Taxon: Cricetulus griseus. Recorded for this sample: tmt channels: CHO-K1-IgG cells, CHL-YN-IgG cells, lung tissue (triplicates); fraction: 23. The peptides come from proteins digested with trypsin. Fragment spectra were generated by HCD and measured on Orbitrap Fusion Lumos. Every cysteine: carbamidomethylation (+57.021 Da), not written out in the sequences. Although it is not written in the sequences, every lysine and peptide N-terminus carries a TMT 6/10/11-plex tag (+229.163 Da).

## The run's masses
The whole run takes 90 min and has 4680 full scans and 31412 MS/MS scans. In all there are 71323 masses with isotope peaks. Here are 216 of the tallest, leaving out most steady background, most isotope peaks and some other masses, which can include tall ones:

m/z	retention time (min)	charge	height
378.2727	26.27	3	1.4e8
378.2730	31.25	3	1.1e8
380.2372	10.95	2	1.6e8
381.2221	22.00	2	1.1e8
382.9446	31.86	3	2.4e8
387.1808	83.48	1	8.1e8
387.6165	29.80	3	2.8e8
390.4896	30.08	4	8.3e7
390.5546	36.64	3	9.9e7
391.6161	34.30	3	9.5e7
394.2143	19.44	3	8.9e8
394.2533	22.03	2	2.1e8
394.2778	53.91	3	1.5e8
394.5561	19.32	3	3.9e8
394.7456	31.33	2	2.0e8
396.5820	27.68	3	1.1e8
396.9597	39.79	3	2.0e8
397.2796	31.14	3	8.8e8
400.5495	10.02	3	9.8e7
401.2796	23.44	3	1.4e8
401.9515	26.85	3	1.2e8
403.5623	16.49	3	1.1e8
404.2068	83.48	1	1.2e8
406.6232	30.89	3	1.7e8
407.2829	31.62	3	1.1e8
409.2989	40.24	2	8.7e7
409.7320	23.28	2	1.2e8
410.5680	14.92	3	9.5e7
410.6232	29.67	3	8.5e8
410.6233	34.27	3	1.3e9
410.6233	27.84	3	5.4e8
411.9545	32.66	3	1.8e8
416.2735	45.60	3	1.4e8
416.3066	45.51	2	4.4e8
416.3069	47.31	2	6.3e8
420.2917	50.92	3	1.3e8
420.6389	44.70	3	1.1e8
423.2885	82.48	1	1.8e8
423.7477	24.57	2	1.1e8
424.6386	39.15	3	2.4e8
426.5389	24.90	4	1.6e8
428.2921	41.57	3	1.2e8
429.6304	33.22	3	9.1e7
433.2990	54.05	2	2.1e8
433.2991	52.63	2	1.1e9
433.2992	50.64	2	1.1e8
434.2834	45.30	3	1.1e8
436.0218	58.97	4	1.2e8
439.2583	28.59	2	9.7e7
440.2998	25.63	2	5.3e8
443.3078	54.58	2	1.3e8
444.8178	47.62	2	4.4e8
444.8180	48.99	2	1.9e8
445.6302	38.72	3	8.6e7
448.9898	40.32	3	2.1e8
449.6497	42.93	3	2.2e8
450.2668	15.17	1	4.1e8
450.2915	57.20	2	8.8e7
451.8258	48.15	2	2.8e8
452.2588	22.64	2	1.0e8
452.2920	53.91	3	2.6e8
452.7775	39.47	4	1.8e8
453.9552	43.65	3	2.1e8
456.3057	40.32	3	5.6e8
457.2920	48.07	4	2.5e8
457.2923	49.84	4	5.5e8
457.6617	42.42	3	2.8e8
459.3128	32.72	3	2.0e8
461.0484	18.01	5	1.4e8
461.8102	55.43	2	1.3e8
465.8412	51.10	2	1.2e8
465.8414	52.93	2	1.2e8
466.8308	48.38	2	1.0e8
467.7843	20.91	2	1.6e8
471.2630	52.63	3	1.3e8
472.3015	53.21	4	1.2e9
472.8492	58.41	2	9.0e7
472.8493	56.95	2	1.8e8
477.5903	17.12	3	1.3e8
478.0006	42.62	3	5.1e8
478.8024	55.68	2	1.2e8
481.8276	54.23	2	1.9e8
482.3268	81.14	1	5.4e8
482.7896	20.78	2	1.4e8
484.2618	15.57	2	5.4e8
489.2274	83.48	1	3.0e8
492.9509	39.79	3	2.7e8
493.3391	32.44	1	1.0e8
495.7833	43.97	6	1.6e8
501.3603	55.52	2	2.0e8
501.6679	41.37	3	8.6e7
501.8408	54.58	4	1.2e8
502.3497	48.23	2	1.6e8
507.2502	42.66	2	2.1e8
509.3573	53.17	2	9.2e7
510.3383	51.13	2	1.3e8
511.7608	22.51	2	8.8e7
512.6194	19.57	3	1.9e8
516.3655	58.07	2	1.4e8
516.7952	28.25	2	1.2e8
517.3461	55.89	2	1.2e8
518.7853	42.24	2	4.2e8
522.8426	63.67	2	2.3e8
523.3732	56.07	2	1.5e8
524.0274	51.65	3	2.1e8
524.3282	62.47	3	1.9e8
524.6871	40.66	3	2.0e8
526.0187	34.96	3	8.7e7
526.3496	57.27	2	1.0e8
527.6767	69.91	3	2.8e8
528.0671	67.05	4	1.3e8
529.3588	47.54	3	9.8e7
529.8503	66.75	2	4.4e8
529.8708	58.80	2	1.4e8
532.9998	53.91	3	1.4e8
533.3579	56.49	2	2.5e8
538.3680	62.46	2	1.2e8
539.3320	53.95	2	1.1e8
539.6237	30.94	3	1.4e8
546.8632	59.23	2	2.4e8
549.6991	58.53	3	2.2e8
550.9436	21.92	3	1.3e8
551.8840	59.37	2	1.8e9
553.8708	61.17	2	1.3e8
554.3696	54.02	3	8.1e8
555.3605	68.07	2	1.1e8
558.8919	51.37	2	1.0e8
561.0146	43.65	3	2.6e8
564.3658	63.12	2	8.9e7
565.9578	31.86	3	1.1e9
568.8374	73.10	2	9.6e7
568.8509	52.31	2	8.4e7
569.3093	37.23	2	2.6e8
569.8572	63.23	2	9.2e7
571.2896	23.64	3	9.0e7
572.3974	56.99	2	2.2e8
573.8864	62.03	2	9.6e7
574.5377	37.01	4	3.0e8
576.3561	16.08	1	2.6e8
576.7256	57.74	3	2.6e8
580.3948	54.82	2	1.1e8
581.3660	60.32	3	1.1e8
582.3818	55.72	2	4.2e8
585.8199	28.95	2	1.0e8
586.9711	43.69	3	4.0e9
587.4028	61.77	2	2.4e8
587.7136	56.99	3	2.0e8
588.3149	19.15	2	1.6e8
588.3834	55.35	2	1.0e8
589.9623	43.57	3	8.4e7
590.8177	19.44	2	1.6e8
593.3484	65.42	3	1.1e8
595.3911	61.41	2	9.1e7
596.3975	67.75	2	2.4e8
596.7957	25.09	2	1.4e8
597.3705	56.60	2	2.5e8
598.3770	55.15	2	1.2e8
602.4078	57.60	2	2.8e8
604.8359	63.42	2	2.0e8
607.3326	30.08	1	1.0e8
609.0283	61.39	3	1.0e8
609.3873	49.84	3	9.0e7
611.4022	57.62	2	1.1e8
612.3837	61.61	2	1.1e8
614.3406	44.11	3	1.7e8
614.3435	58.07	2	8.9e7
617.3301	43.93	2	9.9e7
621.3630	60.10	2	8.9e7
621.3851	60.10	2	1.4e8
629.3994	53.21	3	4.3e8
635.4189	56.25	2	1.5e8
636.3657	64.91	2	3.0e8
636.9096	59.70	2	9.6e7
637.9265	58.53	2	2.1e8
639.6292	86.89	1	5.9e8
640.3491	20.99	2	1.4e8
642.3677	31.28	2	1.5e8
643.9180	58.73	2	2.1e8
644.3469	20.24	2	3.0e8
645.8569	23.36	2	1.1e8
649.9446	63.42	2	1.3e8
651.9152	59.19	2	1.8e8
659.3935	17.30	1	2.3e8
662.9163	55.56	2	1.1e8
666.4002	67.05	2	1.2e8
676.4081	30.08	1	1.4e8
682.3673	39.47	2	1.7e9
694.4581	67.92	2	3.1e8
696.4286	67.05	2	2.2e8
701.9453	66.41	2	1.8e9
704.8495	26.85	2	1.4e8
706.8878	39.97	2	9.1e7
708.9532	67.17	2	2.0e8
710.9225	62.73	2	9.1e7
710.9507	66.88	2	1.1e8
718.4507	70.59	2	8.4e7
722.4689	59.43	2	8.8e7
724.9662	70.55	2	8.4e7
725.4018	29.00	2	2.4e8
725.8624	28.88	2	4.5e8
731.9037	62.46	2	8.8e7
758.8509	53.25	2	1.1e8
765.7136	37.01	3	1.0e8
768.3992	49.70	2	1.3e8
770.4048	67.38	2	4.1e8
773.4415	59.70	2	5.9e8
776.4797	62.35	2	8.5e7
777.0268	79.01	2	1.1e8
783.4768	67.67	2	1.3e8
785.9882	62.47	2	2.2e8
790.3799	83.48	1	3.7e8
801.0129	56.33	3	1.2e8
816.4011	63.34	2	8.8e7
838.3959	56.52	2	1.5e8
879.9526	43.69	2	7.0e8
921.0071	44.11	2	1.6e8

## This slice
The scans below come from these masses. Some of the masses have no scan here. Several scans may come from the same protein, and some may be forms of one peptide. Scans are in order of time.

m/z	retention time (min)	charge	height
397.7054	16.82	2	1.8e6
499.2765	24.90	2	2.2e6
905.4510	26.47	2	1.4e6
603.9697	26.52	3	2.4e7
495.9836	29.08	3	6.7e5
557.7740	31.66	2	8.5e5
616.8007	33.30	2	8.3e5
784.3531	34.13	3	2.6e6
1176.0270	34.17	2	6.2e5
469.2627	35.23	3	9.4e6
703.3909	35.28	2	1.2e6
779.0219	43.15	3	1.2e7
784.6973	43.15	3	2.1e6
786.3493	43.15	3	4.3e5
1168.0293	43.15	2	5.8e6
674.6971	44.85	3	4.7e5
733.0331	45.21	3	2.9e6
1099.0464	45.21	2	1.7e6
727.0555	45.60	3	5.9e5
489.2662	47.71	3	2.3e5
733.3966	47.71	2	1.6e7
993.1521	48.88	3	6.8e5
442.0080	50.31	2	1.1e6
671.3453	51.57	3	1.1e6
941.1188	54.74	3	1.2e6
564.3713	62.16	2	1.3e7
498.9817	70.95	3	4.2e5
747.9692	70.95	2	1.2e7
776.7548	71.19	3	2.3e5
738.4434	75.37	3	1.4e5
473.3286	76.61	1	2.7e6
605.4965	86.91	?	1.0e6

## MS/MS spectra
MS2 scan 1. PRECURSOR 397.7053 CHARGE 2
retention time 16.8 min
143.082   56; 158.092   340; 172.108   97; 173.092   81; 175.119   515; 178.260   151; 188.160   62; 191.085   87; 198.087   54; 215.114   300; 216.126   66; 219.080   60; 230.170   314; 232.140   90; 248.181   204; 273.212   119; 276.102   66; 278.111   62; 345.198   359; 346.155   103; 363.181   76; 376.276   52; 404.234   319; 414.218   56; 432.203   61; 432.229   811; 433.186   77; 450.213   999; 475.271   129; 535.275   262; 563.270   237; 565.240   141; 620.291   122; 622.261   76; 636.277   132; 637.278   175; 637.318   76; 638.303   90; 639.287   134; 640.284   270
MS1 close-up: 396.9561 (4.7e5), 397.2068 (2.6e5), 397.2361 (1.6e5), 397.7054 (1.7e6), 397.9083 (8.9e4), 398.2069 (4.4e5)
Fragment matches: no assignments
Best hit: unidentified

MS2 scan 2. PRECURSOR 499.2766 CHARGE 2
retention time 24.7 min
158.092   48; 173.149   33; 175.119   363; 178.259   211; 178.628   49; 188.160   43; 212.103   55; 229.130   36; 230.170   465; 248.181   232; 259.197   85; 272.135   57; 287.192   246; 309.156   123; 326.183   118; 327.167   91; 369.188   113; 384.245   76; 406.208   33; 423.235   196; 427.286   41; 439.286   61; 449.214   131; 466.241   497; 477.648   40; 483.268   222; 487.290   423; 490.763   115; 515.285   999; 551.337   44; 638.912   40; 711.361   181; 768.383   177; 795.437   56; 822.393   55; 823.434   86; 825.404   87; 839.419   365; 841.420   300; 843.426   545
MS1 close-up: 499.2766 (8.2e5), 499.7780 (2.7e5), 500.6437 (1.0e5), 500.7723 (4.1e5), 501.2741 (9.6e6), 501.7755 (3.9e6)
Fragment matches: [(175.119, "y1 +R"), (483.268, "y4 +PPN"), (711.361, "y6 +PM"), (287.192, "b1 +G"), (384.245, "b2 +P"), (515.285, "b3 +M"), (823.434, "b6 +PPN"), (158.092, "y1-NH3"), (272.135, "y2-NH3"), (369.188, "y3-NH3"), (466.241, "y4-NH3"), (259.197, "a1"), (487.290, "a3"), (795.437, "a6"), (490.763, "parent-NH3^2"), (212.103, "int PN"), (309.156, "int PPN"), (230.170, "tag ion")]
Best hit: GPMPPNR [strong]
Protein: Serrate RNA effector molecule homolog (Srrt, A0A8C2QCB9)

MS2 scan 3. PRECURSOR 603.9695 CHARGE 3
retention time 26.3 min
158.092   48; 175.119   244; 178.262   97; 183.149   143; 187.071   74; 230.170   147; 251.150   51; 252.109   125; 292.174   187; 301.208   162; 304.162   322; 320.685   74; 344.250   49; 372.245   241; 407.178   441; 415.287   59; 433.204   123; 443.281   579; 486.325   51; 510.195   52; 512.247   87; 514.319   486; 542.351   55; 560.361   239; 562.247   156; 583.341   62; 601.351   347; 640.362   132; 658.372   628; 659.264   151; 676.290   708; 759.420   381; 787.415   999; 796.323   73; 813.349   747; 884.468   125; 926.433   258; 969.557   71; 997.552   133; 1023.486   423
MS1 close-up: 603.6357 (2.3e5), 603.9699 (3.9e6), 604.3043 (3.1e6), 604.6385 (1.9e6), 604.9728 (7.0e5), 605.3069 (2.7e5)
Fragment matches: [(175.119, "y1 +R"), (304.162, "y2 +E"), (433.204, "y3 +E"), (562.247, "y4 +E"), (676.290, "y5 +N"), (813.349, "y6 +H"), (407.178, "y6^2"), (926.433, "y7 +L"), (1023.486, "y8 +P"), (512.247, "y8^2"), (301.208, "b1 +A"), (372.245, "b2 +A"), (443.281, "b3 +A"), (514.319, "b4 +A"), (601.351, "b5 +S"), (658.372, "b6 +G"), (787.415, "b7 +E"), (884.468, "b8 +P"), (997.552, "b9 +L"), (158.092, "y1-NH3"), (659.264, "y5-NH3"), (796.323, "y6-NH3"), (583.341, "b5-H2O"), (640.362, "b6-H2O"), (344.250, "a2"), (415.287, "a3"), (486.325, "a4"), (759.420, "a7"), (969.557, "a9"), (187.071, "int GE"), (251.150, "int LH"), (252.109, "int HN"), (510.195, "int HNEE"), (230.170, "tag ion")]
Best hit: AAAASGEPLHNEEER [very strong]
Protein: DDRGK domain-containing protein 1 (I79_005032, G3H437)

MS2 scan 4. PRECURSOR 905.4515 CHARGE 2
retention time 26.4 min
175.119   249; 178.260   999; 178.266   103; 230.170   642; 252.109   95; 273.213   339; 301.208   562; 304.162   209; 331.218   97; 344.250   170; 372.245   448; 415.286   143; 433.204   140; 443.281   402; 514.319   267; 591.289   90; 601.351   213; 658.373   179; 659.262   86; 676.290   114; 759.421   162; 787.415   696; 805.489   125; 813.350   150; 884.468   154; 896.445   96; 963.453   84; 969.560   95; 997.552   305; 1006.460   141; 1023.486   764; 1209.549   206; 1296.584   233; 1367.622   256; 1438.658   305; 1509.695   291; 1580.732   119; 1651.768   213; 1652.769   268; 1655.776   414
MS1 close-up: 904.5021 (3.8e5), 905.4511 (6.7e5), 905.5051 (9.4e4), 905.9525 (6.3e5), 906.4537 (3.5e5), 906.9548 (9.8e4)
The same neutral mass as scan 3, at another charge and at about the same time. Recurring here: that scan's b8, b9, y1, y2, y3, y5, y6 and y8.
Fragment matches: [(175.119, "y1 +R"), (304.162, "y2 +E"), (433.204, "y3 +E"), (676.290, "y5 +NE"), (813.350, "y6 +H"), (1023.486, "y8 +PL"), (1209.549, "y10 +GE"), (1296.584, "y11 +S"), (1367.622, "y12 +A"), (1438.658, "y13 +A"), (1509.695, "y14 +A"), (301.208, "b1 +A"), (372.245, "b2 +A"), (443.281, "b3 +A"), (514.319, "b4 +A"), (601.351, "b5 +S"), (658.373, "b6 +G"), (787.415, "b7 +E"), (884.468, "b8 +P"), (997.552, "b9 +L"), (659.262, "y5-NH3"), (1006.460, "y8-NH3"), (273.213, "a1"), (344.250, "a2"), (415.286, "a3"), (759.421, "a7"), (969.560, "a9"), (896.445, "parent-H2O^2"), (252.109, "int HN"), (591.289, "int PLHNE"), (230.170, "tag ion")]
Best hit: AAAASGEPLHNEEER [very strong]
Protein: DDRGK domain-containing protein 1 (I79_005032, G3H437)

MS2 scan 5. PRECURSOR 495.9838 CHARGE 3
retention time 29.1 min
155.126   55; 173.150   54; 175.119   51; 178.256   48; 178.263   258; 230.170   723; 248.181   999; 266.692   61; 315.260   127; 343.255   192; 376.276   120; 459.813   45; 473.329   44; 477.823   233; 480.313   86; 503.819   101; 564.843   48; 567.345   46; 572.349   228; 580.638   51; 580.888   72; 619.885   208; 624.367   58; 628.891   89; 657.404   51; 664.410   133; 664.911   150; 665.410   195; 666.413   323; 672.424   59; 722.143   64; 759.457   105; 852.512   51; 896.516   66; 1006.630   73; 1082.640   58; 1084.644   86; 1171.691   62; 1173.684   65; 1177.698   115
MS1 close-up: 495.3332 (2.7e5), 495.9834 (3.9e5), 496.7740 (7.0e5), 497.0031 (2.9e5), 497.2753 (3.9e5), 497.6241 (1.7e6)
Fragment matches: [(376.276, "y1 +K"), (1006.630, "y5"), (503.819, "y5^2"), (572.349, "y6^2 +H"), (343.255, "b1 +I"), (480.313, "b2 +H"), (567.345, "b3 +S"), (624.367, "b4 +G"), (315.260, "a1"), (230.170, "tag ion")]
Best hit: IHSGEKK [very strong]
Protein: a variant or close relative of LOW QUALITY PROTEIN: zinc finger protein 420 isoform X4 (LOC100755363, A0A9J7GMZ0)

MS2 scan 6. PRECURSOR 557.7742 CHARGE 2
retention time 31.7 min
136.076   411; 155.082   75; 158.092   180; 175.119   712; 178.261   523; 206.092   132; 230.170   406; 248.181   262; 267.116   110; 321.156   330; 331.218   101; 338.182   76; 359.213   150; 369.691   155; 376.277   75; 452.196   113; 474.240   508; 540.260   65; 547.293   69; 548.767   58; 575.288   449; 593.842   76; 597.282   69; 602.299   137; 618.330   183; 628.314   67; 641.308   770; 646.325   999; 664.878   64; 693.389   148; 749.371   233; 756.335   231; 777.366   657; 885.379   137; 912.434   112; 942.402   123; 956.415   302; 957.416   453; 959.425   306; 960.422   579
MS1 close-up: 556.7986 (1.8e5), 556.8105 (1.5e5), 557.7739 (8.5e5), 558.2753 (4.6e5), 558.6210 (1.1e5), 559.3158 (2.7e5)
Fragment matches: [(175.119, "y1 +R"), (338.182, "y2 +Y"), (540.260, "y4 +AM"), (641.308, "y5 +T"), (321.156, "y5^2"), (756.335, "y6 +D"), (359.213, "b1 +E"), (474.240, "b2 +D"), (575.288, "b3 +T"), (646.325, "b4 +A"), (777.366, "b5 +M"), (158.092, "y1-NH3"), (452.196, "y3-NH3"), (628.314, "b4-H2O"), (331.218, "a1"), (547.293, "a3"), (618.330, "a4"), (749.371, "a5"), (548.767, "parent-H2O^2"), (136.076, "immonium Y"), (230.170, "tag ion")]
Best hit: EDTAMYR [very strong]
Protein: FIG4 phosphoinositide 5-phosphatase (Fig4, G3GXM2)

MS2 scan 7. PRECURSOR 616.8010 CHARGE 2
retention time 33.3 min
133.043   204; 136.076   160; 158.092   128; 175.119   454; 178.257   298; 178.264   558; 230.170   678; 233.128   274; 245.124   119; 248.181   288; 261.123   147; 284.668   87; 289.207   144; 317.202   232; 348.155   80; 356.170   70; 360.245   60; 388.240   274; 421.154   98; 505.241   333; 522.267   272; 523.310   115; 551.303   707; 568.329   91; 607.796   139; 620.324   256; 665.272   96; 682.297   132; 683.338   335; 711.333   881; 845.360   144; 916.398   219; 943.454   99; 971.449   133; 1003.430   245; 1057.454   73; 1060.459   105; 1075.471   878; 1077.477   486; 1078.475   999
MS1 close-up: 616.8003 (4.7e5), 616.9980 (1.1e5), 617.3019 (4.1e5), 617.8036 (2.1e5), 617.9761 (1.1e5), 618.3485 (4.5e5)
Fragment matches: [(175.119, "y1 +R"), (522.267, "y4 +PYS"), (682.297, "y5 +C"), (845.360, "y6 +Y"), (916.398, "y7 +A"), (317.202, "b1 +S"), (388.240, "b2 +A"), (551.303, "b3 +Y"), (711.333, "b4 +C"), (971.449, "b6 +PY"), (158.092, "y1-NH3"), (245.124, "y2-NH3"), (505.241, "y4-NH3"), (665.272, "y5-NH3"), (289.207, "a1"), (360.245, "a2"), (523.310, "a3"), (683.338, "a4"), (943.454, "a6"), (607.796, "parent-H2O^2"), (233.128, "int PY-CO"), (261.123, "int PY"), (348.155, "int PYS"), (421.154, "int YCP"), (133.043, "immonium C(cam)"), (136.076, "immonium Y"), (230.170, "tag ion")]
Best hit: SAYCPYSR [very strong]
Protein: Cytidine deaminase (Cda, A0A9J7FAZ8)

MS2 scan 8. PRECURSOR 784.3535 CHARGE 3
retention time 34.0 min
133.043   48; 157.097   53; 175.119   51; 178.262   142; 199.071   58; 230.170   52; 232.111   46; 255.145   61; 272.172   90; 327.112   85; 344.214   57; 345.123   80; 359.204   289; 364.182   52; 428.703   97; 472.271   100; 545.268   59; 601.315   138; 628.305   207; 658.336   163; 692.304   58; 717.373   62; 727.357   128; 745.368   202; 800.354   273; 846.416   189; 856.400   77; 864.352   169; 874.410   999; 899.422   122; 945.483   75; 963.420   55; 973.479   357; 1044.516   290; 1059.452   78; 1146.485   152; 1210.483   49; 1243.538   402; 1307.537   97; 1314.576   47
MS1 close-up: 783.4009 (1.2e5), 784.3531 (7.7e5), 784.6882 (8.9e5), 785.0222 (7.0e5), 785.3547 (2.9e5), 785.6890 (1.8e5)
Fragment matches: [(175.119, "y1 +R"), (272.172, "y2 +P"), (359.204, "y3 +S"), (545.268, "y5 +AD"), (692.304, "y6 +M(ox)"), (864.352, "y8 +GD"), (963.420, "y9 +V"), (1210.483, "y11 +SC"), (1307.537, "y12 +P"), (344.214, "b1 +N"), (472.271, "b2 +Q"), (601.315, "b3 +E"), (658.336, "b4 +G"), (745.368, "b5 +S"), (874.410, "b6 +E"), (973.479, "b7 +V"), (1044.516, "b8 +A"), (255.145, "y2-NH3"), (628.305, "y6-CH4SO"), (800.354, "y8-CH4SO"), (899.422, "y9-CH4SO"), (1059.452, "y10-CH4SO"), (1146.485, "y11-CH4SO"), (1243.538, "y12-CH4SO"), (1314.576, "y13-CH4SO"), (727.357, "b5-H2O"), (856.400, "b6-H2O"), (717.373, "a5"), (846.416, "a6"), (945.483, "a7"), (157.097, "int VG"), (327.112, "int PSC-H2O"), (345.123, "int PSC"), (133.043, "immonium C(cam)"), (230.170, "tag ion")]
Best hit: NQEGSEVAPSCVGDM(ox)ADSPR [very strong]
Protein: Septin-9 (Septin9, A0A9J7JUL8)

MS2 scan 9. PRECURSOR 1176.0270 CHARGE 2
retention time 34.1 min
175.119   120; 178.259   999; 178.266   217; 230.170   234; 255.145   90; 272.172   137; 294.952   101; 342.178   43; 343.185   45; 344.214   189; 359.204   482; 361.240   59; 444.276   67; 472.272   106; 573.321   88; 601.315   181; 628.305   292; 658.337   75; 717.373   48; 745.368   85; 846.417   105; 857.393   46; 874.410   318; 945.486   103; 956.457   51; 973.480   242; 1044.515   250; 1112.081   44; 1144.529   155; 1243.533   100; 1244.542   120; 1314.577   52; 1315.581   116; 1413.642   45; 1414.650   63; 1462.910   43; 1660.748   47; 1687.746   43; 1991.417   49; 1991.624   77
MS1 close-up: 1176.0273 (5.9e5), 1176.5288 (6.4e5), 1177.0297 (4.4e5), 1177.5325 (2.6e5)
The same neutral mass as scan 8, at another charge and at about the same time. The peaks in common include scan 8's b4, b5, b6, b7, b8, y1, y2 and y3.
Fragment matches: [(175.119, "y1 +R"), (272.172, "y2 +P"), (359.204, "y3 +S"), (344.214, "b1 +N"), (472.272, "b2 +Q"), (601.315, "b3 +E"), (658.337, "b4 +G"), (745.368, "b5 +S"), (874.410, "b6 +E"), (973.480, "b7 +V"), (1044.515, "b8 +A"), (255.145, "y2-NH3"), (342.178, "y3-NH3"), (628.305, "y6-CH4SO"), (1243.533, "y12-CH4SO"), (1314.577, "y13-CH4SO"), (1413.642, "y14-CH4SO"), (857.393, "b6-NH3"), (956.457, "b7-NH3"), (444.276, "a2"), (573.321, "a3"), (717.373, "a5"), (846.417, "a6"), (945.486, "a7"), (230.170, "tag ion"), (1244.542, "y12-CH4SO M+1"), (1414.650, "y14-CH4SO M+1")]
Best hit: NQEGSEVAPSCVGDM(ox)ADSPR [very strong]
Protein: Septin-9 (Septin9, A0A9J7JUL8)

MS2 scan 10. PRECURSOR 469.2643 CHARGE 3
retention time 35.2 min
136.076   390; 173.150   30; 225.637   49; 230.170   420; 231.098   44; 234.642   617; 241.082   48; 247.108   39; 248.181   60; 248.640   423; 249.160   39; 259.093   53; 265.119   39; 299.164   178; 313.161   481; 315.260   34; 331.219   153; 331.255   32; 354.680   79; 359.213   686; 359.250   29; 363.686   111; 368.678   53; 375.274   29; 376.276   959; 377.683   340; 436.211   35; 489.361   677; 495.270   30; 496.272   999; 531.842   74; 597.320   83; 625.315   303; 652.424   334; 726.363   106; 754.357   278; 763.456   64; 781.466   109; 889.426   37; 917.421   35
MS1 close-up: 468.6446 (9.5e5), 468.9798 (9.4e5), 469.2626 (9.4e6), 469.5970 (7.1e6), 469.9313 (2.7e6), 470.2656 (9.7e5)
Fragment matches: [(376.276, "y1 +K"), (489.361, "y2 +L"), (652.424, "y3 +Y"), (781.466, "y4 +E"), (359.213, "b1 +E"), (496.272, "b2 +H"), (248.640, "b2^2"), (625.315, "b3 +E"), (313.161, "b3^2"), (754.357, "b4 +E"), (377.683, "b4^2"), (917.421, "b5 +Y"), (359.250, "y1-NH3"), (763.456, "y4-H2O"), (368.678, "b4-H2O^2"), (331.219, "a1"), (597.320, "a3"), (726.363, "a4"), (889.426, "a5"), (231.098, "int EE-CO"), (241.082, "int EE-H2O"), (259.093, "int EE"), (136.076, "immonium Y"), (230.170, "tag ion")]
Best hit: EHEEYLK [very strong]
Protein: DDRGK domain-containing protein 1 (I79_005032, G3H437)

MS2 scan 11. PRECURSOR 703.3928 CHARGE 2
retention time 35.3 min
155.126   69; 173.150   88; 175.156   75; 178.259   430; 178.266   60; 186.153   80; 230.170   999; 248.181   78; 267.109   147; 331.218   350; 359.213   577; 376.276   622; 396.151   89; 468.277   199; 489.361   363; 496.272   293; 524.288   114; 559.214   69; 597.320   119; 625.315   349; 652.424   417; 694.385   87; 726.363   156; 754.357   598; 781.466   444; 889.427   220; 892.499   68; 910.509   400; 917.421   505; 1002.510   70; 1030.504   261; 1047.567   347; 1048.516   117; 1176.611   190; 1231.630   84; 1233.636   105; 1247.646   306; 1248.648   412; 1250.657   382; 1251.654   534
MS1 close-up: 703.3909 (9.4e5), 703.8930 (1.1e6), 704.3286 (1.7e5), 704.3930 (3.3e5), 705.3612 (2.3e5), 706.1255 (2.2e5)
Same neutral mass as scan 10, in a different charge state and at about the same time. Shared peaks include scan 10's b2, b3, b4, b5, y1, y2, y3 and y4.
Fragment matches: [(376.276, "y1 +K"), (489.361, "y2 +L"), (652.424, "y3 +Y"), (781.466, "y4 +E"), (910.509, "y5 +E"), (1047.567, "y6 +H"), (524.288, "y6^2"), (359.213, "b1 +E"), (496.272, "b2 +H"), (625.315, "b3 +E"), (754.357, "b4 +E"), (917.421, "b5 +Y"), (1030.504, "b6 +L"), (892.499, "y5-H2O"), (331.218, "a1"), (468.277, "a2"), (597.320, "a3"), (726.363, "a4"), (889.427, "a5"), (1002.510, "a6"), (694.385, "parent-H2O^2"), (267.109, "int HE"), (396.151, "int HEE"), (559.214, "int HEEY"), (230.170, "tag ion")]
Best hit: EHEEYLK [very strong]
Protein: DDRGK domain-containing protein 1 (I79_005032, G3H437)

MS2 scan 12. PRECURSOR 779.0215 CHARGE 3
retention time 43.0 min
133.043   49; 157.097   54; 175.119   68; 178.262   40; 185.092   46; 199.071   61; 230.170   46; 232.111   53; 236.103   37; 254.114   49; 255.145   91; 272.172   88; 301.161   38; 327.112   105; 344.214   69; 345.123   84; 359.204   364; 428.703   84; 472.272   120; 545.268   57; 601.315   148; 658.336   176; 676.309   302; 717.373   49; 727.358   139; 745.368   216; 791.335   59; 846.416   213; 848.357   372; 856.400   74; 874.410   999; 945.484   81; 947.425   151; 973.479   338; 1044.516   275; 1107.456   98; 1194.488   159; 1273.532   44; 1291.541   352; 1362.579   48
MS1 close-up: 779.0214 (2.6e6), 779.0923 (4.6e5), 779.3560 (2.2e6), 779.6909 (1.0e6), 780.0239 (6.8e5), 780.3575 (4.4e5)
Compared with scan 8, the neutral mass is about 16.00 Da lighter. Recurring here: that scan's b5, b6, b7, b8, y1, y2, y3 and y5. Moved by the same mass: that scan's y6 to 676.309, y8 to 848.357, y9 to 947.425, y11 to 1194.488, y12 to 1291.541.
Fragment matches: [(175.119, "y1 +R"), (272.172, "y2 +P"), (359.204, "y3 +S"), (545.268, "y5 +AD"), (676.309, "y6 +M"), (791.335, "y7 +D"), (848.357, "y8 +G"), (947.425, "y9 +V"), (1107.456, "y10 +C"), (1194.488, "y11 +S"), (1291.541, "y12 +P"), (1362.579, "y13 +A"), (344.214, "b1 +N"), (472.272, "b2 +Q"), (601.315, "b3 +E"), (658.336, "b4 +G"), (745.368, "b5 +S"), (874.410, "b6 +E"), (973.479, "b7 +V"), (1044.516, "b8 +A"), (255.145, "y2-NH3"), (1273.532, "y12-H2O"), (727.358, "b5-H2O"), (856.400, "b6-H2O"), (717.373, "a5"), (846.416, "a6"), (945.484, "a7"), (157.097, "int VG"), (185.092, "int PS"), (327.112, "int PSC-H2O"), (345.123, "int PSC"), (133.043, "immonium C(cam)"), (230.170, "tag ion")]
Best hit: NQEGSEVAPSCVGDMADSPR [very strong]
Protein: Septin-9 (Septin9, A0A9J7JUL8)

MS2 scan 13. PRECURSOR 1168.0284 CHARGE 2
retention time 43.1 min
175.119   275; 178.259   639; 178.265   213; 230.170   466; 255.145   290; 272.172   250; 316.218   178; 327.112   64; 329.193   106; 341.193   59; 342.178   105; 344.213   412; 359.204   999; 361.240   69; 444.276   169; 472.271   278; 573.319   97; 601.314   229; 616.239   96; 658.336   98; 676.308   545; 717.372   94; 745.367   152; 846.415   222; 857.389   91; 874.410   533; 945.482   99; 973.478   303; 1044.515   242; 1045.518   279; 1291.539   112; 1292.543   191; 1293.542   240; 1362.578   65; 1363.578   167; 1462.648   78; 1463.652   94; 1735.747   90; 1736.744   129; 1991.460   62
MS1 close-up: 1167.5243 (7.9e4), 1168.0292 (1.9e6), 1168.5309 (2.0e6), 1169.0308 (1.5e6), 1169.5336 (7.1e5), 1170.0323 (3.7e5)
The same neutral mass as scan 12, at another charge and at about the same time. Shared peaks include that scan's b7, b8, y1, y2, y3, y6, y12 and y13.
Fragment matches: [(175.119, "y1 +R"), (272.172, "y2 +P"), (359.204, "y3 +S"), (676.308, "y6 +MAD"), (1291.539, "y12"), (1362.578, "y13 +A"), (344.213, "b1 +N"), (472.271, "b2 +Q"), (601.314, "b3 +E"), (658.336, "b4 +G"), (745.367, "b5 +S"), (874.410, "b6 +E"), (973.478, "b7 +V"), (1044.515, "b8 +A"), (255.145, "y2-NH3"), (341.193, "y3-H2O"), (342.178, "y3-NH3"), (857.389, "b6-NH3"), (316.218, "a1"), (444.276, "a2"), (573.319, "a3"), (717.372, "a5"), (846.415, "a6"), (945.482, "a7"), (616.239, "int PSCVGD"), (230.170, "tag ion"), (1045.518, "b8 M+1")]
Best hit: NQEGSEVAPSCVGDMADSPR [very strong]
Protein: Septin-9 (Septin9, A0A9J7JUL8)

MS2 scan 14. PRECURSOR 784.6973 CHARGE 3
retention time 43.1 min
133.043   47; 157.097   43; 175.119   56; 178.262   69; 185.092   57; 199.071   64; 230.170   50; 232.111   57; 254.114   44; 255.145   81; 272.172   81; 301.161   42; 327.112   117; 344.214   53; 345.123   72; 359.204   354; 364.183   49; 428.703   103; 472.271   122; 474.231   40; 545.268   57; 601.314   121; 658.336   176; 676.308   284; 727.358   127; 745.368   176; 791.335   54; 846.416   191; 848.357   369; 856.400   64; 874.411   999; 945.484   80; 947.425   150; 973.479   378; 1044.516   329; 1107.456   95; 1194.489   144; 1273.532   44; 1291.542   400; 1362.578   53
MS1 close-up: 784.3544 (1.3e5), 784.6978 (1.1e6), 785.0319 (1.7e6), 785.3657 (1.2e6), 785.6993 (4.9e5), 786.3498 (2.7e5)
Fragment matches: [(175.119, "y1 +R"), (272.172, "y2 +P"), (359.204, "y3 +S"), (474.231, "y4 +D"), (545.268, "y5 +A"), (676.308, "y6 +M"), (791.335, "y7 +D"), (848.357, "y8 +G"), (947.425, "y9 +V"), (1107.456, "y10 +C"), (1194.489, "y11 +S"), (344.214, "b1 +N"), (472.271, "b2 +Q"), (601.314, "b3 +E"), (658.336, "b4 +G"), (745.368, "b5 +S"), (874.411, "b6 +E"), (973.479, "b7 +V"), (1044.516, "b8 +A"), (255.145, "y2-NH3"), (727.358, "b5-H2O"), (856.400, "b6-H2O"), (846.416, "a6"), (945.484, "a7"), (157.097, "int VG"), (185.092, "int AP(ox)"), (133.043, "immonium C(cam)"), (230.170, "tag ion")]
Best hit: NQEGSEVAP(ox)SCVGDMADSPR as its M+1 isotope [strong]
Protein: Septin-9 (Septin9, A0A9J7JUL8)

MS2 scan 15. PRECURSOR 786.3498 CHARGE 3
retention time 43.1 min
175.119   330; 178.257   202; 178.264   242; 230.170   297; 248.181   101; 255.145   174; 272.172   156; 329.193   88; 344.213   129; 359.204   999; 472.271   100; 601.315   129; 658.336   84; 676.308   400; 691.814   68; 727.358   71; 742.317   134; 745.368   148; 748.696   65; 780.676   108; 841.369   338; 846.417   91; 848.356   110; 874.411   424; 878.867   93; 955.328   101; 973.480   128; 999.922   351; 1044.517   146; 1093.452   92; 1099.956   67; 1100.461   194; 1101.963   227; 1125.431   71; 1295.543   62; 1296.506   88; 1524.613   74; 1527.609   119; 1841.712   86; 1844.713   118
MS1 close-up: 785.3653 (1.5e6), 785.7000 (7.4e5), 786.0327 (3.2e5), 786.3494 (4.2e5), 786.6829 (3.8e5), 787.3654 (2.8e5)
Fragment matches: no assignments
Best hit: no peptide assigned

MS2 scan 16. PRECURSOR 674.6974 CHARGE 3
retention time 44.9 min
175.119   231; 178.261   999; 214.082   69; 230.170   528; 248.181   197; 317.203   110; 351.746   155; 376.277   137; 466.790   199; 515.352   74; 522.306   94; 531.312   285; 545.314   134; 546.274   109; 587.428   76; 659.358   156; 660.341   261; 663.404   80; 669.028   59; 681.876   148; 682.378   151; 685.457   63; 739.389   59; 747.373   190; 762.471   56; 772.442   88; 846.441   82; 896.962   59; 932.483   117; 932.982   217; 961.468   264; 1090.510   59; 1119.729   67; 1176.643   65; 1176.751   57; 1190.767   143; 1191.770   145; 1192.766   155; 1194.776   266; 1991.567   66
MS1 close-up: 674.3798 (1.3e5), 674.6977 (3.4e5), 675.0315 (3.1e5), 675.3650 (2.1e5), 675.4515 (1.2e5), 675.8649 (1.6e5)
Fragment matches: [(175.119, "y1 +R"), (351.746, "y4^2 +AVK"), (466.790, "y6^2 +TE"), (531.312, "y7^2 +E"), (1176.643, "y8 +D"), (681.876, "y10^2 +SV"), (739.389, "y11^2 +D"), (317.203, "b1 +S"), (545.314, "b3 +LD"), (660.341, "b4 +D"), (747.373, "b5 +S"), (846.441, "b6 +V"), (961.468, "b7 +D"), (1090.510, "b8 +E"), (515.352, "y2-NH3"), (685.457, "y4-NH3"), (522.306, "y7-H2O^2"), (669.028, "parent-NH3^3"), (230.170, "tag ion"), (682.378, "y10^2 M+1")]
Best hit: SLDDSVDETEAVKR [very strong]
Protein: Serrate RNA effector molecule homolog (Srrt, A0A8C2QCB9)

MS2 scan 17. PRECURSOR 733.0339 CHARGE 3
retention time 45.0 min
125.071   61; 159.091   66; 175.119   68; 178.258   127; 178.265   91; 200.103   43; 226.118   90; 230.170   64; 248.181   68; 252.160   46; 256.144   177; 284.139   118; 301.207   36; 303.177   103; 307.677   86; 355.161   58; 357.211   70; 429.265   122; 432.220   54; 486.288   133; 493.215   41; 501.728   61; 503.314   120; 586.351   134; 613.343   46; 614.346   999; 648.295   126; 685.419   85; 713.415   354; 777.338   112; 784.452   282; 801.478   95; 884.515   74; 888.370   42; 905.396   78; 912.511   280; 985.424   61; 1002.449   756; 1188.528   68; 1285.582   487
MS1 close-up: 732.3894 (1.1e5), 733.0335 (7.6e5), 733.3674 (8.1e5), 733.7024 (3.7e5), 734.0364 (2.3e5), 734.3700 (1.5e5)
Fragment matches: [(175.119, "y1 +R"), (303.177, "y2 +Q"), (432.220, "y3 +E"), (648.295, "y5 +SE"), (777.338, "y6 +E"), (905.396, "y7 +Q"), (1002.449, "y8 +P"), (501.728, "y8^2"), (1188.528, "y9 +W"), (1285.582, "y10 +P"), (301.207, "b1 +A"), (429.265, "b3 +GA"), (486.288, "b4 +G"), (614.346, "b5 +Q"), (713.415, "b6 +V"), (784.452, "b7 +A"), (912.511, "b8 +Q"), (888.370, "y7-NH3"), (985.424, "y8-NH3"), (493.215, "y8-NH3^2"), (586.351, "a5"), (685.419, "a6"), (884.515, "a8"), (200.103, "int AQ"), (226.118, "int QP"), (256.144, "int PW-CO"), (284.139, "int PW"), (355.161, "int PQE"), (159.091, "immonium W"), (230.170, "tag ion")]
Best hit: AGAGQVAQPWPQESEEQR [very strong]
Protein: DDRGK domain-containing protein 1 (I79_005032, G3H437)

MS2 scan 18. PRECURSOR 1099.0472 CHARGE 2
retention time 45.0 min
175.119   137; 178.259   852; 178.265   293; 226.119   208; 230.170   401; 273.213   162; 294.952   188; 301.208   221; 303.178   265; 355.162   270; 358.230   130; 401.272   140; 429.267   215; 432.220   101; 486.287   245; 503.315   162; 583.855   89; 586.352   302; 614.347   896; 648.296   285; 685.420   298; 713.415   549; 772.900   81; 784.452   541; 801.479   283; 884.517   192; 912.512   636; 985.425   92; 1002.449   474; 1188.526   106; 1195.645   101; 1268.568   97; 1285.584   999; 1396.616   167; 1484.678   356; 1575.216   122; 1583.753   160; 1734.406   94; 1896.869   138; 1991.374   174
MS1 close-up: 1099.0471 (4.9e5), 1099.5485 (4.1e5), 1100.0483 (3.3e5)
Same neutral mass as scan 17, at another charge and at about the same time. Shared peaks include scan 17's b8, y1, y2, y3, y5, y8, y9 and y10.
Fragment matches: [(175.119, "y1 +R"), (303.178, "y2 +Q"), (432.220, "y3 +E"), (648.296, "y5 +SE"), (1002.449, "y8 +PQE"), (1188.526, "y9 +W"), (1285.584, "y10 +P"), (1484.678, "y12 +AQ"), (1583.753, "y13 +V"), (1896.869, "y17"), (301.208, "b1 +A"), (358.230, "b2 +G"), (429.267, "b3 +A"), (486.287, "b4 +G"), (614.347, "b5 +Q"), (713.415, "b6 +V"), (784.452, "b7 +A"), (912.512, "b8 +Q"), (1195.645, "b10 +PW"), (985.425, "y8-NH3"), (1396.616, "y11-NH3"), (273.213, "a1"), (401.272, "a3"), (586.352, "a5"), (685.420, "a6"), (884.517, "a8"), (226.119, "int QP"), (355.162, "int PQE"), (230.170, "tag ion")]
Best hit: AGAGQVAQPWPQESEEQR [very strong]
Protein: DDRGK domain-containing protein 1 (I79_005032, G3H437)

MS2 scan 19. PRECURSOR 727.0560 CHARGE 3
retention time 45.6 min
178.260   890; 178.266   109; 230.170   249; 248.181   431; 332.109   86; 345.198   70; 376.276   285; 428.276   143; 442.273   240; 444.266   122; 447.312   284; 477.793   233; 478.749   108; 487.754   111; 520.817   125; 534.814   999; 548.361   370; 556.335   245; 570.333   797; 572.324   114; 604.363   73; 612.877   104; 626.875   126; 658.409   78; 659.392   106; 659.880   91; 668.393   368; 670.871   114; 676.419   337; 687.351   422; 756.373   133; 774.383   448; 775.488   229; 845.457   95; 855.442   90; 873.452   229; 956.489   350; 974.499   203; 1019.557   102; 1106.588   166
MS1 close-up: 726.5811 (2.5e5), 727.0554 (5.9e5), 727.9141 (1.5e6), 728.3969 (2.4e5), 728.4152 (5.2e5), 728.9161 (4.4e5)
Fragment matches: [(376.276, "y1 +K"), (447.312, "y2 +A"), (548.361, "y3 +T"), (676.419, "y4 +Q"), (775.488, "y5 +V"), (1019.557, "y7 +N(deam)E"), (1106.588, "y8 +S"), (345.198, "b1 +D"), (444.266, "b2 +V"), (572.324, "b3 +Q"), (687.351, "b4 +D"), (774.383, "b5 +S"), (873.452, "b6 +V"), (974.499, "b7 +T"), (658.409, "y4-H2O"), (659.392, "y4-NH3"), (756.373, "b5-H2O"), (855.442, "b6-H2O"), (956.489, "b7-H2O"), (845.457, "a6"), (332.109, "int SN(deam)E"), (230.170, "tag ion")]
Best hit: DVQDSVTVSN(deam)EVQTAK [very strong]
Protein: F-actin-capping protein subunit alpha (Capza1, A0A8C2LCE2)

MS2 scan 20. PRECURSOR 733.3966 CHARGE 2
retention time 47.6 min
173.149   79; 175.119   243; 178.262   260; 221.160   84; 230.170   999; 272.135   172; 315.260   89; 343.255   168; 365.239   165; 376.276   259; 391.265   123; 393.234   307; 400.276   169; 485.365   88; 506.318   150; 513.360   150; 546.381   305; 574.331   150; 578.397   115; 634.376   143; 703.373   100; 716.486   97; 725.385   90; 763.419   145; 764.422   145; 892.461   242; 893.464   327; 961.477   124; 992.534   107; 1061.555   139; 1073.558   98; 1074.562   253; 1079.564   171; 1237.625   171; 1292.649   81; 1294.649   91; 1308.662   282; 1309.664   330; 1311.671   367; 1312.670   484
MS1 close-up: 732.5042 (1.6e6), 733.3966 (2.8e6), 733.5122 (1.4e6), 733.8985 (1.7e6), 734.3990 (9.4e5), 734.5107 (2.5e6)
Fragment matches: [(175.119, "y1 +R"), (574.331, "y5"), (703.373, "y6 +E"), (1073.558, "y9 +LQE"), (393.234, "b1 +Y"), (506.318, "b2 +L"), (634.376, "b3 +Q"), (763.419, "b4 +E"), (892.461, "b5 +E"), (272.135, "y2-NH3"), (365.239, "a1"), (230.170, "tag ion")]
Best hit: YLQEEVSVNR [very strong]
Protein: Septin-9 (Septin9, A0A9J7JUL8)

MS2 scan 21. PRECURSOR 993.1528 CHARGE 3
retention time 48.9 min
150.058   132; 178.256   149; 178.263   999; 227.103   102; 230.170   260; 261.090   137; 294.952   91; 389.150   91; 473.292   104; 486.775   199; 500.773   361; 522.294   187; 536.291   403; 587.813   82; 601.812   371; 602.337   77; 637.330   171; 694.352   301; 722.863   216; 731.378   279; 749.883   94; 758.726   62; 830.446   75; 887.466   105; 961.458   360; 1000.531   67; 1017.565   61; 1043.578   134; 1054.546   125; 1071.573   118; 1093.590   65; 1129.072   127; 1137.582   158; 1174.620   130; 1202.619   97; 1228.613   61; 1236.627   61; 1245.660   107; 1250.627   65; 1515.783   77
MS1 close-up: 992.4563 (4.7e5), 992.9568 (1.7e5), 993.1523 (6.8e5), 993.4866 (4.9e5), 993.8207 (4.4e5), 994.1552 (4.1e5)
Fragment matches: [(150.058, "y1 +M"), (1000.531, "b7"), (500.773, "b7^2"), (1071.573, "b8 +A"), (536.291, "b8^2"), (1202.619, "b9 +M"), (601.812, "b9^2"), (637.330, "b10^2 +A"), (694.352, "b11^2 +N"), (722.863, "b12^2 +G"), (1137.582, "b17^2"), (1250.627, "b19^2 +PE"), (261.090, "y2-H2O"), (389.150, "y3-H2O"), (1054.546, "b8-NH3"), (1129.072, "b17-NH3^2"), (1043.578, "a8"), (1174.620, "a9"), (227.103, "int PE"), (473.292, "int KD"), (602.337, "int EKD"), (731.378, "int EEKD"), (230.170, "tag ion")]
Best hit: RLNEGNSAMANGVEEKDPEAQEM [strong]
Protein: Septin-9 (Septin9, A0A9J7JUL8)

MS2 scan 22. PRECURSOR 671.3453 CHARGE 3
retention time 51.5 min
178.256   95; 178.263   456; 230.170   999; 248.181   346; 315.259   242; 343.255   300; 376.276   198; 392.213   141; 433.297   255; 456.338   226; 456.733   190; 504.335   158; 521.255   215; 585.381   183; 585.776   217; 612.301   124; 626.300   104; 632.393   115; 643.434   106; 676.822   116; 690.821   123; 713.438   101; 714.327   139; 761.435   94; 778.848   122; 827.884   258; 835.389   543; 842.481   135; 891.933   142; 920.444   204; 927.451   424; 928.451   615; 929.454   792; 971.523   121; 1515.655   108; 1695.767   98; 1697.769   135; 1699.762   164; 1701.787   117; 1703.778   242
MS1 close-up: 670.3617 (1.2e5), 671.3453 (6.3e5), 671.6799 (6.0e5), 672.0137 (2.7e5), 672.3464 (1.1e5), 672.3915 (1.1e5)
Fragment matches: [(376.276, "y1 +K"), (433.297, "y2 +G"), (504.335, "y3 +A"), (632.393, "y4 +Q"), (392.213, "y5^2 +E(na)"), (456.733, "y6^2 +E"), (521.255, "y7^2 +E"), (585.776, "y8^2 +E"), (714.327, "y10^2 +QE"), (778.848, "y11^2 +E"), (835.389, "y12^2 +L"), (343.255, "b1 +I"), (456.338, "b2 +L"), (585.381, "b3 +E"), (713.438, "b4 +Q"), (842.481, "b5 +E"), (971.523, "b6 +E"), (315.259, "a1"), (230.170, "tag ion")]
Best hit: ILEQEEEEEQAGK, carrying a sodium ion in place of a proton (+21.982 Da) at an undetermined site [strong]
Protein: Serrate RNA effector molecule homolog (Srrt, A0A8C2QCB9)

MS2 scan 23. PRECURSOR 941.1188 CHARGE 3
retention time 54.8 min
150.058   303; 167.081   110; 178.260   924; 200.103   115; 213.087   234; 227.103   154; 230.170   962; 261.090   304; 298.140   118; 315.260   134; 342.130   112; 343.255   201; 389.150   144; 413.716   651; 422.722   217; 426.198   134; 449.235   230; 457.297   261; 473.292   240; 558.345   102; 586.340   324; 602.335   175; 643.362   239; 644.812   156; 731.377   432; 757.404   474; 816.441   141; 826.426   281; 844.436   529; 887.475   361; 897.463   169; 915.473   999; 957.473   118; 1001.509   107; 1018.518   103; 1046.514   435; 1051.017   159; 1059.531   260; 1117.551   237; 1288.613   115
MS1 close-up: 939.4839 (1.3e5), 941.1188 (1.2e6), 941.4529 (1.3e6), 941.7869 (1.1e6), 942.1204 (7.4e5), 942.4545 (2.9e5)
Against scan 21, the neutral mass is about 156.10 Da lighter. Shared peaks include scan 21's y1. Shifted by that mass, divided by the ion's charge: that scan's b7 to 844.436 (b6 here), b8 to 915.473 (b7 here), b9 to 1046.514 (b8 here), b17^2 to 1059.531 (b16^2 here).
Fragment matches: [(150.058, "y1 +M"), (343.255, "b1 +L"), (457.297, "b2 +N"), (586.340, "b3 +E"), (643.362, "b4 +G"), (757.404, "b5 +N"), (844.436, "b6 +S"), (915.473, "b7 +A"), (1046.514, "b8 +M"), (1117.551, "b9 +A"), (1288.613, "b11 +NG"), (1059.531, "b16^2"), (261.090, "y2-H2O"), (389.150, "y3-H2O"), (826.426, "b6-H2O"), (897.463, "b7-H2O"), (1051.017, "b16-NH3^2"), (315.260, "a1"), (558.345, "a3"), (816.441, "a6"), (887.475, "a7"), (1018.518, "a8"), (200.103, "int AQ"), (213.087, "int DP"), (227.103, "int PE"), (298.140, "int PEA"), (342.130, "int DPE"), (426.198, "int PEAQ"), (473.292, "int KD"), (602.335, "int EKD"), (731.377, "int EEKD"), (230.170, "tag ion")]
Best hit: LNEGNSAMANGVEEKDPEAQEM [very strong]
Protein: Septin-9 (Septin9, A0A9J7JUL8)

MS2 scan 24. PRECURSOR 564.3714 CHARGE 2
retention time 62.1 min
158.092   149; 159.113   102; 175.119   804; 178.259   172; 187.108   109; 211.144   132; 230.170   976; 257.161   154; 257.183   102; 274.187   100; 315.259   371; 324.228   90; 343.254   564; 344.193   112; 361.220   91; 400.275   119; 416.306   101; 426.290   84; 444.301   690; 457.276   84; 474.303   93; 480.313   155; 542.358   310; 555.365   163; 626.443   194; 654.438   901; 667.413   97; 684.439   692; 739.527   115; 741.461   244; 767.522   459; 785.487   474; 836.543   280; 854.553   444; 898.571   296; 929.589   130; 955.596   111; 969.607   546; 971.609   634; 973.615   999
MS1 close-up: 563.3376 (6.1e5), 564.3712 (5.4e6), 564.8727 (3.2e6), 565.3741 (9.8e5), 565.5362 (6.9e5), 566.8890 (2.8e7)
Fragment matches: [(175.119, "y1 +R"), (274.187, "y2 +V"), (361.220, "y3 +S"), (474.303, "y4 +L"), (684.439, "y6 +PL"), (785.487, "y7 +T"), (343.254, "b1 +L"), (444.301, "b2 +T"), (654.438, "b4 +PL"), (767.522, "b5 +L"), (854.553, "b6 +S"), (158.092, "y1-NH3"), (257.161, "y2-NH3"), (344.193, "y3-NH3"), (457.276, "y4-NH3"), (667.413, "y6-NH3"), (426.290, "b2-H2O"), (836.543, "b6-H2O"), (315.259, "a1"), (416.306, "a2"), (626.443, "a4"), (739.527, "a5"), (555.365, "parent-H2O^2"), (159.113, "int SV-CO"), (187.108, "int SV"), (211.144, "int PL"), (324.228, "int PLL"), (230.170, "tag ion")]
Best hit: LTPLLSVR [very strong]
Protein: Serrate RNA effector molecule homolog (Srrt, A0A8C2QCB9)

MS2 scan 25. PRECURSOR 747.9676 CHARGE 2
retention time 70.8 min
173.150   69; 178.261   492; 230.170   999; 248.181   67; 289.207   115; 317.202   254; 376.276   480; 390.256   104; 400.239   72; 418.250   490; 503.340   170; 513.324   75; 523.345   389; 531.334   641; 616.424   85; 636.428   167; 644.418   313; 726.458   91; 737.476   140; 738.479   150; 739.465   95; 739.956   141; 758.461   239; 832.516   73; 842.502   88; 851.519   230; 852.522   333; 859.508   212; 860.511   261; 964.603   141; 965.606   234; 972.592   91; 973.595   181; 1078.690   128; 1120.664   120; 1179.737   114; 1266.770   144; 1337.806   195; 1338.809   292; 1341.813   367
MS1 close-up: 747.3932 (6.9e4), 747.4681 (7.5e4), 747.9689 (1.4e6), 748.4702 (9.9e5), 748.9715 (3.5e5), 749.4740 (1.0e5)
Fragment matches: [(376.276, "y1 +K"), (523.345, "y2 +F"), (636.428, "y3 +L"), (737.476, "y4 +T"), (851.519, "y5 +N"), (964.603, "y6 +I"), (317.202, "b1 +S"), (418.250, "b2 +T"), (531.334, "b3 +L"), (644.418, "b4 +I"), (758.461, "b5 +N"), (859.508, "b6 +T"), (972.592, "b7 +L"), (400.239, "b2-H2O"), (513.324, "b3-H2O"), (289.207, "a1"), (390.256, "a2"), (503.340, "a3"), (616.424, "a4"), (230.170, "tag ion")]
Best hit: STLINTLFK [very strong]
Protein: Septin-9 (Septin9, A0A9J7JUL8)

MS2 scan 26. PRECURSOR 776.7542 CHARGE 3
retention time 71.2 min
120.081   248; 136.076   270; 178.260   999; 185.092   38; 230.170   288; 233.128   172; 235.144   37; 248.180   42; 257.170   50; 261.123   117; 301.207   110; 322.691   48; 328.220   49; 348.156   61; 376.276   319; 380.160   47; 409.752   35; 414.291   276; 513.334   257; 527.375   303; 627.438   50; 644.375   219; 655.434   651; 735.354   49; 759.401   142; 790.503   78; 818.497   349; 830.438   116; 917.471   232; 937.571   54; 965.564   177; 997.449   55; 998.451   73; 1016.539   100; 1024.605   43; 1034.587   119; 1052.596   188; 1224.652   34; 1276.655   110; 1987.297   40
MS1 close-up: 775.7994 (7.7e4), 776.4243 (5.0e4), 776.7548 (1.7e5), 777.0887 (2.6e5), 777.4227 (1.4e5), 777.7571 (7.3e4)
Fragment matches: [(376.276, "y1 +K"), (513.334, "y2 +H"), (257.170, "y2^2"), (644.375, "y3 +M"), (322.691, "y3^2"), (759.401, "y4 +D"), (830.438, "y5 +A"), (917.471, "y6 +S"), (1016.539, "y7 +V"), (1276.655, "y9 +PY"), (301.207, "b1 +A"), (414.291, "b2 +L"), (527.375, "b3 +I"), (655.434, "b4 +Q"), (818.497, "b5 +Y"), (965.564, "b6 +F"), (1052.596, "b7 +S"), (1034.587, "b7-H2O"), (627.438, "a4"), (790.503, "a5"), (937.571, "a6"), (1024.605, "a7"), (185.092, "int SP"), (233.128, "int PY-CO"), (261.123, "int PY"), (348.156, "int SPY"), (120.081, "immonium F"), (136.076, "immonium Y"), (230.170, "tag ion")]
Best hit: ALIQYFSPYVSADMHK [very strong]
Protein: COP9 signalosome complex subunit 1 (Gps1, A0A9J7JXS8)

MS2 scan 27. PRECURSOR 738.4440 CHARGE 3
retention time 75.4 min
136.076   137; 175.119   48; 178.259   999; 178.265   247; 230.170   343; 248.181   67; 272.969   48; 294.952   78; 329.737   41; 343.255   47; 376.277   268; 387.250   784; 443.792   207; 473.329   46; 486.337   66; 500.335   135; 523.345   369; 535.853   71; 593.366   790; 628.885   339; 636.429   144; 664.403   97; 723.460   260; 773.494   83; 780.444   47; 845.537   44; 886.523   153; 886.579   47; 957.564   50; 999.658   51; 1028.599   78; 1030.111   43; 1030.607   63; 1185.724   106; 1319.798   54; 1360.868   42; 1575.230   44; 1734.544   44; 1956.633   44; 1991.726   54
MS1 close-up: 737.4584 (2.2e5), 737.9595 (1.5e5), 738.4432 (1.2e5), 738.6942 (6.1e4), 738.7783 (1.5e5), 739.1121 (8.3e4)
Fragment matches: [(376.277, "y1 +K"), (523.345, "y2 +F"), (636.429, "y3 +I"), (723.460, "y4 +S"), (886.523, "y5 +Y"), (957.564, "y6 +A"), (1028.599, "y7 +A"), (329.737, "b2^2 +KA"), (773.494, "b3 +D"), (387.250, "b3^2"), (886.579, "b4 +I"), (443.792, "b4^2"), (999.658, "b5 +I"), (500.335, "b5^2"), (535.853, "b6^2 +A"), (1185.724, "b7 +D"), (593.366, "b7^2"), (628.885, "b8^2 +A"), (664.403, "b9^2 +A"), (780.444, "b11-H2O^2"), (136.076, "immonium Y"), (230.170, "tag ion")]
Best hit: KADIIADAAYSIFK [very strong]
Protein: Hydroxysteroid dehydrogenase-like protein 2 (I79_012714, G3HPK0)

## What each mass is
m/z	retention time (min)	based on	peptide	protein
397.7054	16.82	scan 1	unassigned	-
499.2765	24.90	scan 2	GPMPPNR	Srrt
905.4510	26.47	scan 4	AAAASGEPLHNEEER	DDRGK domain-containing protein 1 (G3H437)
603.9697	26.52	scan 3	AAAASGEPLHNEEER	DDRGK domain-containing protein 1 (G3H437)
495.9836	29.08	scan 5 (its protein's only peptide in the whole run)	IHSGEKK	a variant or close relative of LOW QUALITY PROTEIN: zinc finger protein 420 isoform X4 (A0A9J7GMZ0) (rests on one peptide)
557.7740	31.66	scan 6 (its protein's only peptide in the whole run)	EDTAMYR	Fig4 (rests on one peptide)
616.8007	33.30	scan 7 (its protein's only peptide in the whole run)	SAYCPYSR	Cda (rests on one peptide)
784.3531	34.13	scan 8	NQEGSEVAPSCVGDM(ox)ADSPR	Septin9
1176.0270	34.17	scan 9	NQEGSEVAPSCVGDM(ox)ADSPR	Septin9
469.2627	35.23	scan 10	EHEEYLK	DDRGK domain-containing protein 1 (G3H437)
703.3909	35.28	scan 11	EHEEYLK	DDRGK domain-containing protein 1 (G3H437)
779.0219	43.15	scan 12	NQEGSEVAPSCVGDMADSPR	Septin9
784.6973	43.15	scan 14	NQEGSEVAP(ox)SCVGDMADSPR as its M+1 isotope	Septin9
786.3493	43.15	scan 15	unassigned	-
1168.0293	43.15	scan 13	NQEGSEVAPSCVGDMADSPR	Septin9
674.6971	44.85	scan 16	SLDDSVDETEAVKR	Srrt
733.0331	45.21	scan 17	AGAGQVAQPWPQESEEQR	DDRGK domain-containing protein 1 (G3H437)
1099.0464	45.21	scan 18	AGAGQVAQPWPQESEEQR	DDRGK domain-containing protein 1 (G3H437)
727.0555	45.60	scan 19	DVQDSVTVSN(deam)EVQTAK	Capza1
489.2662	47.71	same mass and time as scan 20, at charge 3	YLQEEVSVNR	Septin9
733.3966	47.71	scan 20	YLQEEVSVNR	Septin9
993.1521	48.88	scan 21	RLNEGNSAMANGVEEKDPEAQEM	Septin9
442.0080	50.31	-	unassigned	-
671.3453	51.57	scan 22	ILEQEEEEEQAGK and a sodium ion in place of a proton (+21.982 Da), position not fixed by the fragments	Srrt
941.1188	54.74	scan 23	LNEGNSAMANGVEEKDPEAQEM	Septin9
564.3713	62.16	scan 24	LTPLLSVR	Srrt
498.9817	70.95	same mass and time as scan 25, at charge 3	STLINTLFK	Septin9
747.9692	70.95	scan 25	STLINTLFK	Septin9
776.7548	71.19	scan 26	ALIQYFSPYVSADMHK	Gps1
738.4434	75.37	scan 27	KADIIADAAYSIFK	Hydroxysteroid dehydrogenase-like protein 2 (G3HPK0)
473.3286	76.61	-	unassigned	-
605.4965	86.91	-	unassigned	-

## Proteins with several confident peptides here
- Scans 2, 16, 22 and 24: 4 peptides of Serrate RNA effector molecule homolog (Srrt, A0A8C2QCB9). These scans cover residues 158-171, 267-279, 648-654 and 671-678 of its 879 residues.
- Scans 3, 4, 10, 11, 17 and 18: 3 peptides of DDRGK domain-containing protein 1 (I79_005032, G3H437). These scans cover residues 28-60 and 216-222 of its 345 residues.
- Scans 8, 9, 12, 13, 14, 20, 21, 23 and 25: 5 peptides of Septin-9 (Septin9, A0A9J7JUL8). These scans cover residues 258-277, 332-340, 410-419 and 584-606 of its 606 residues.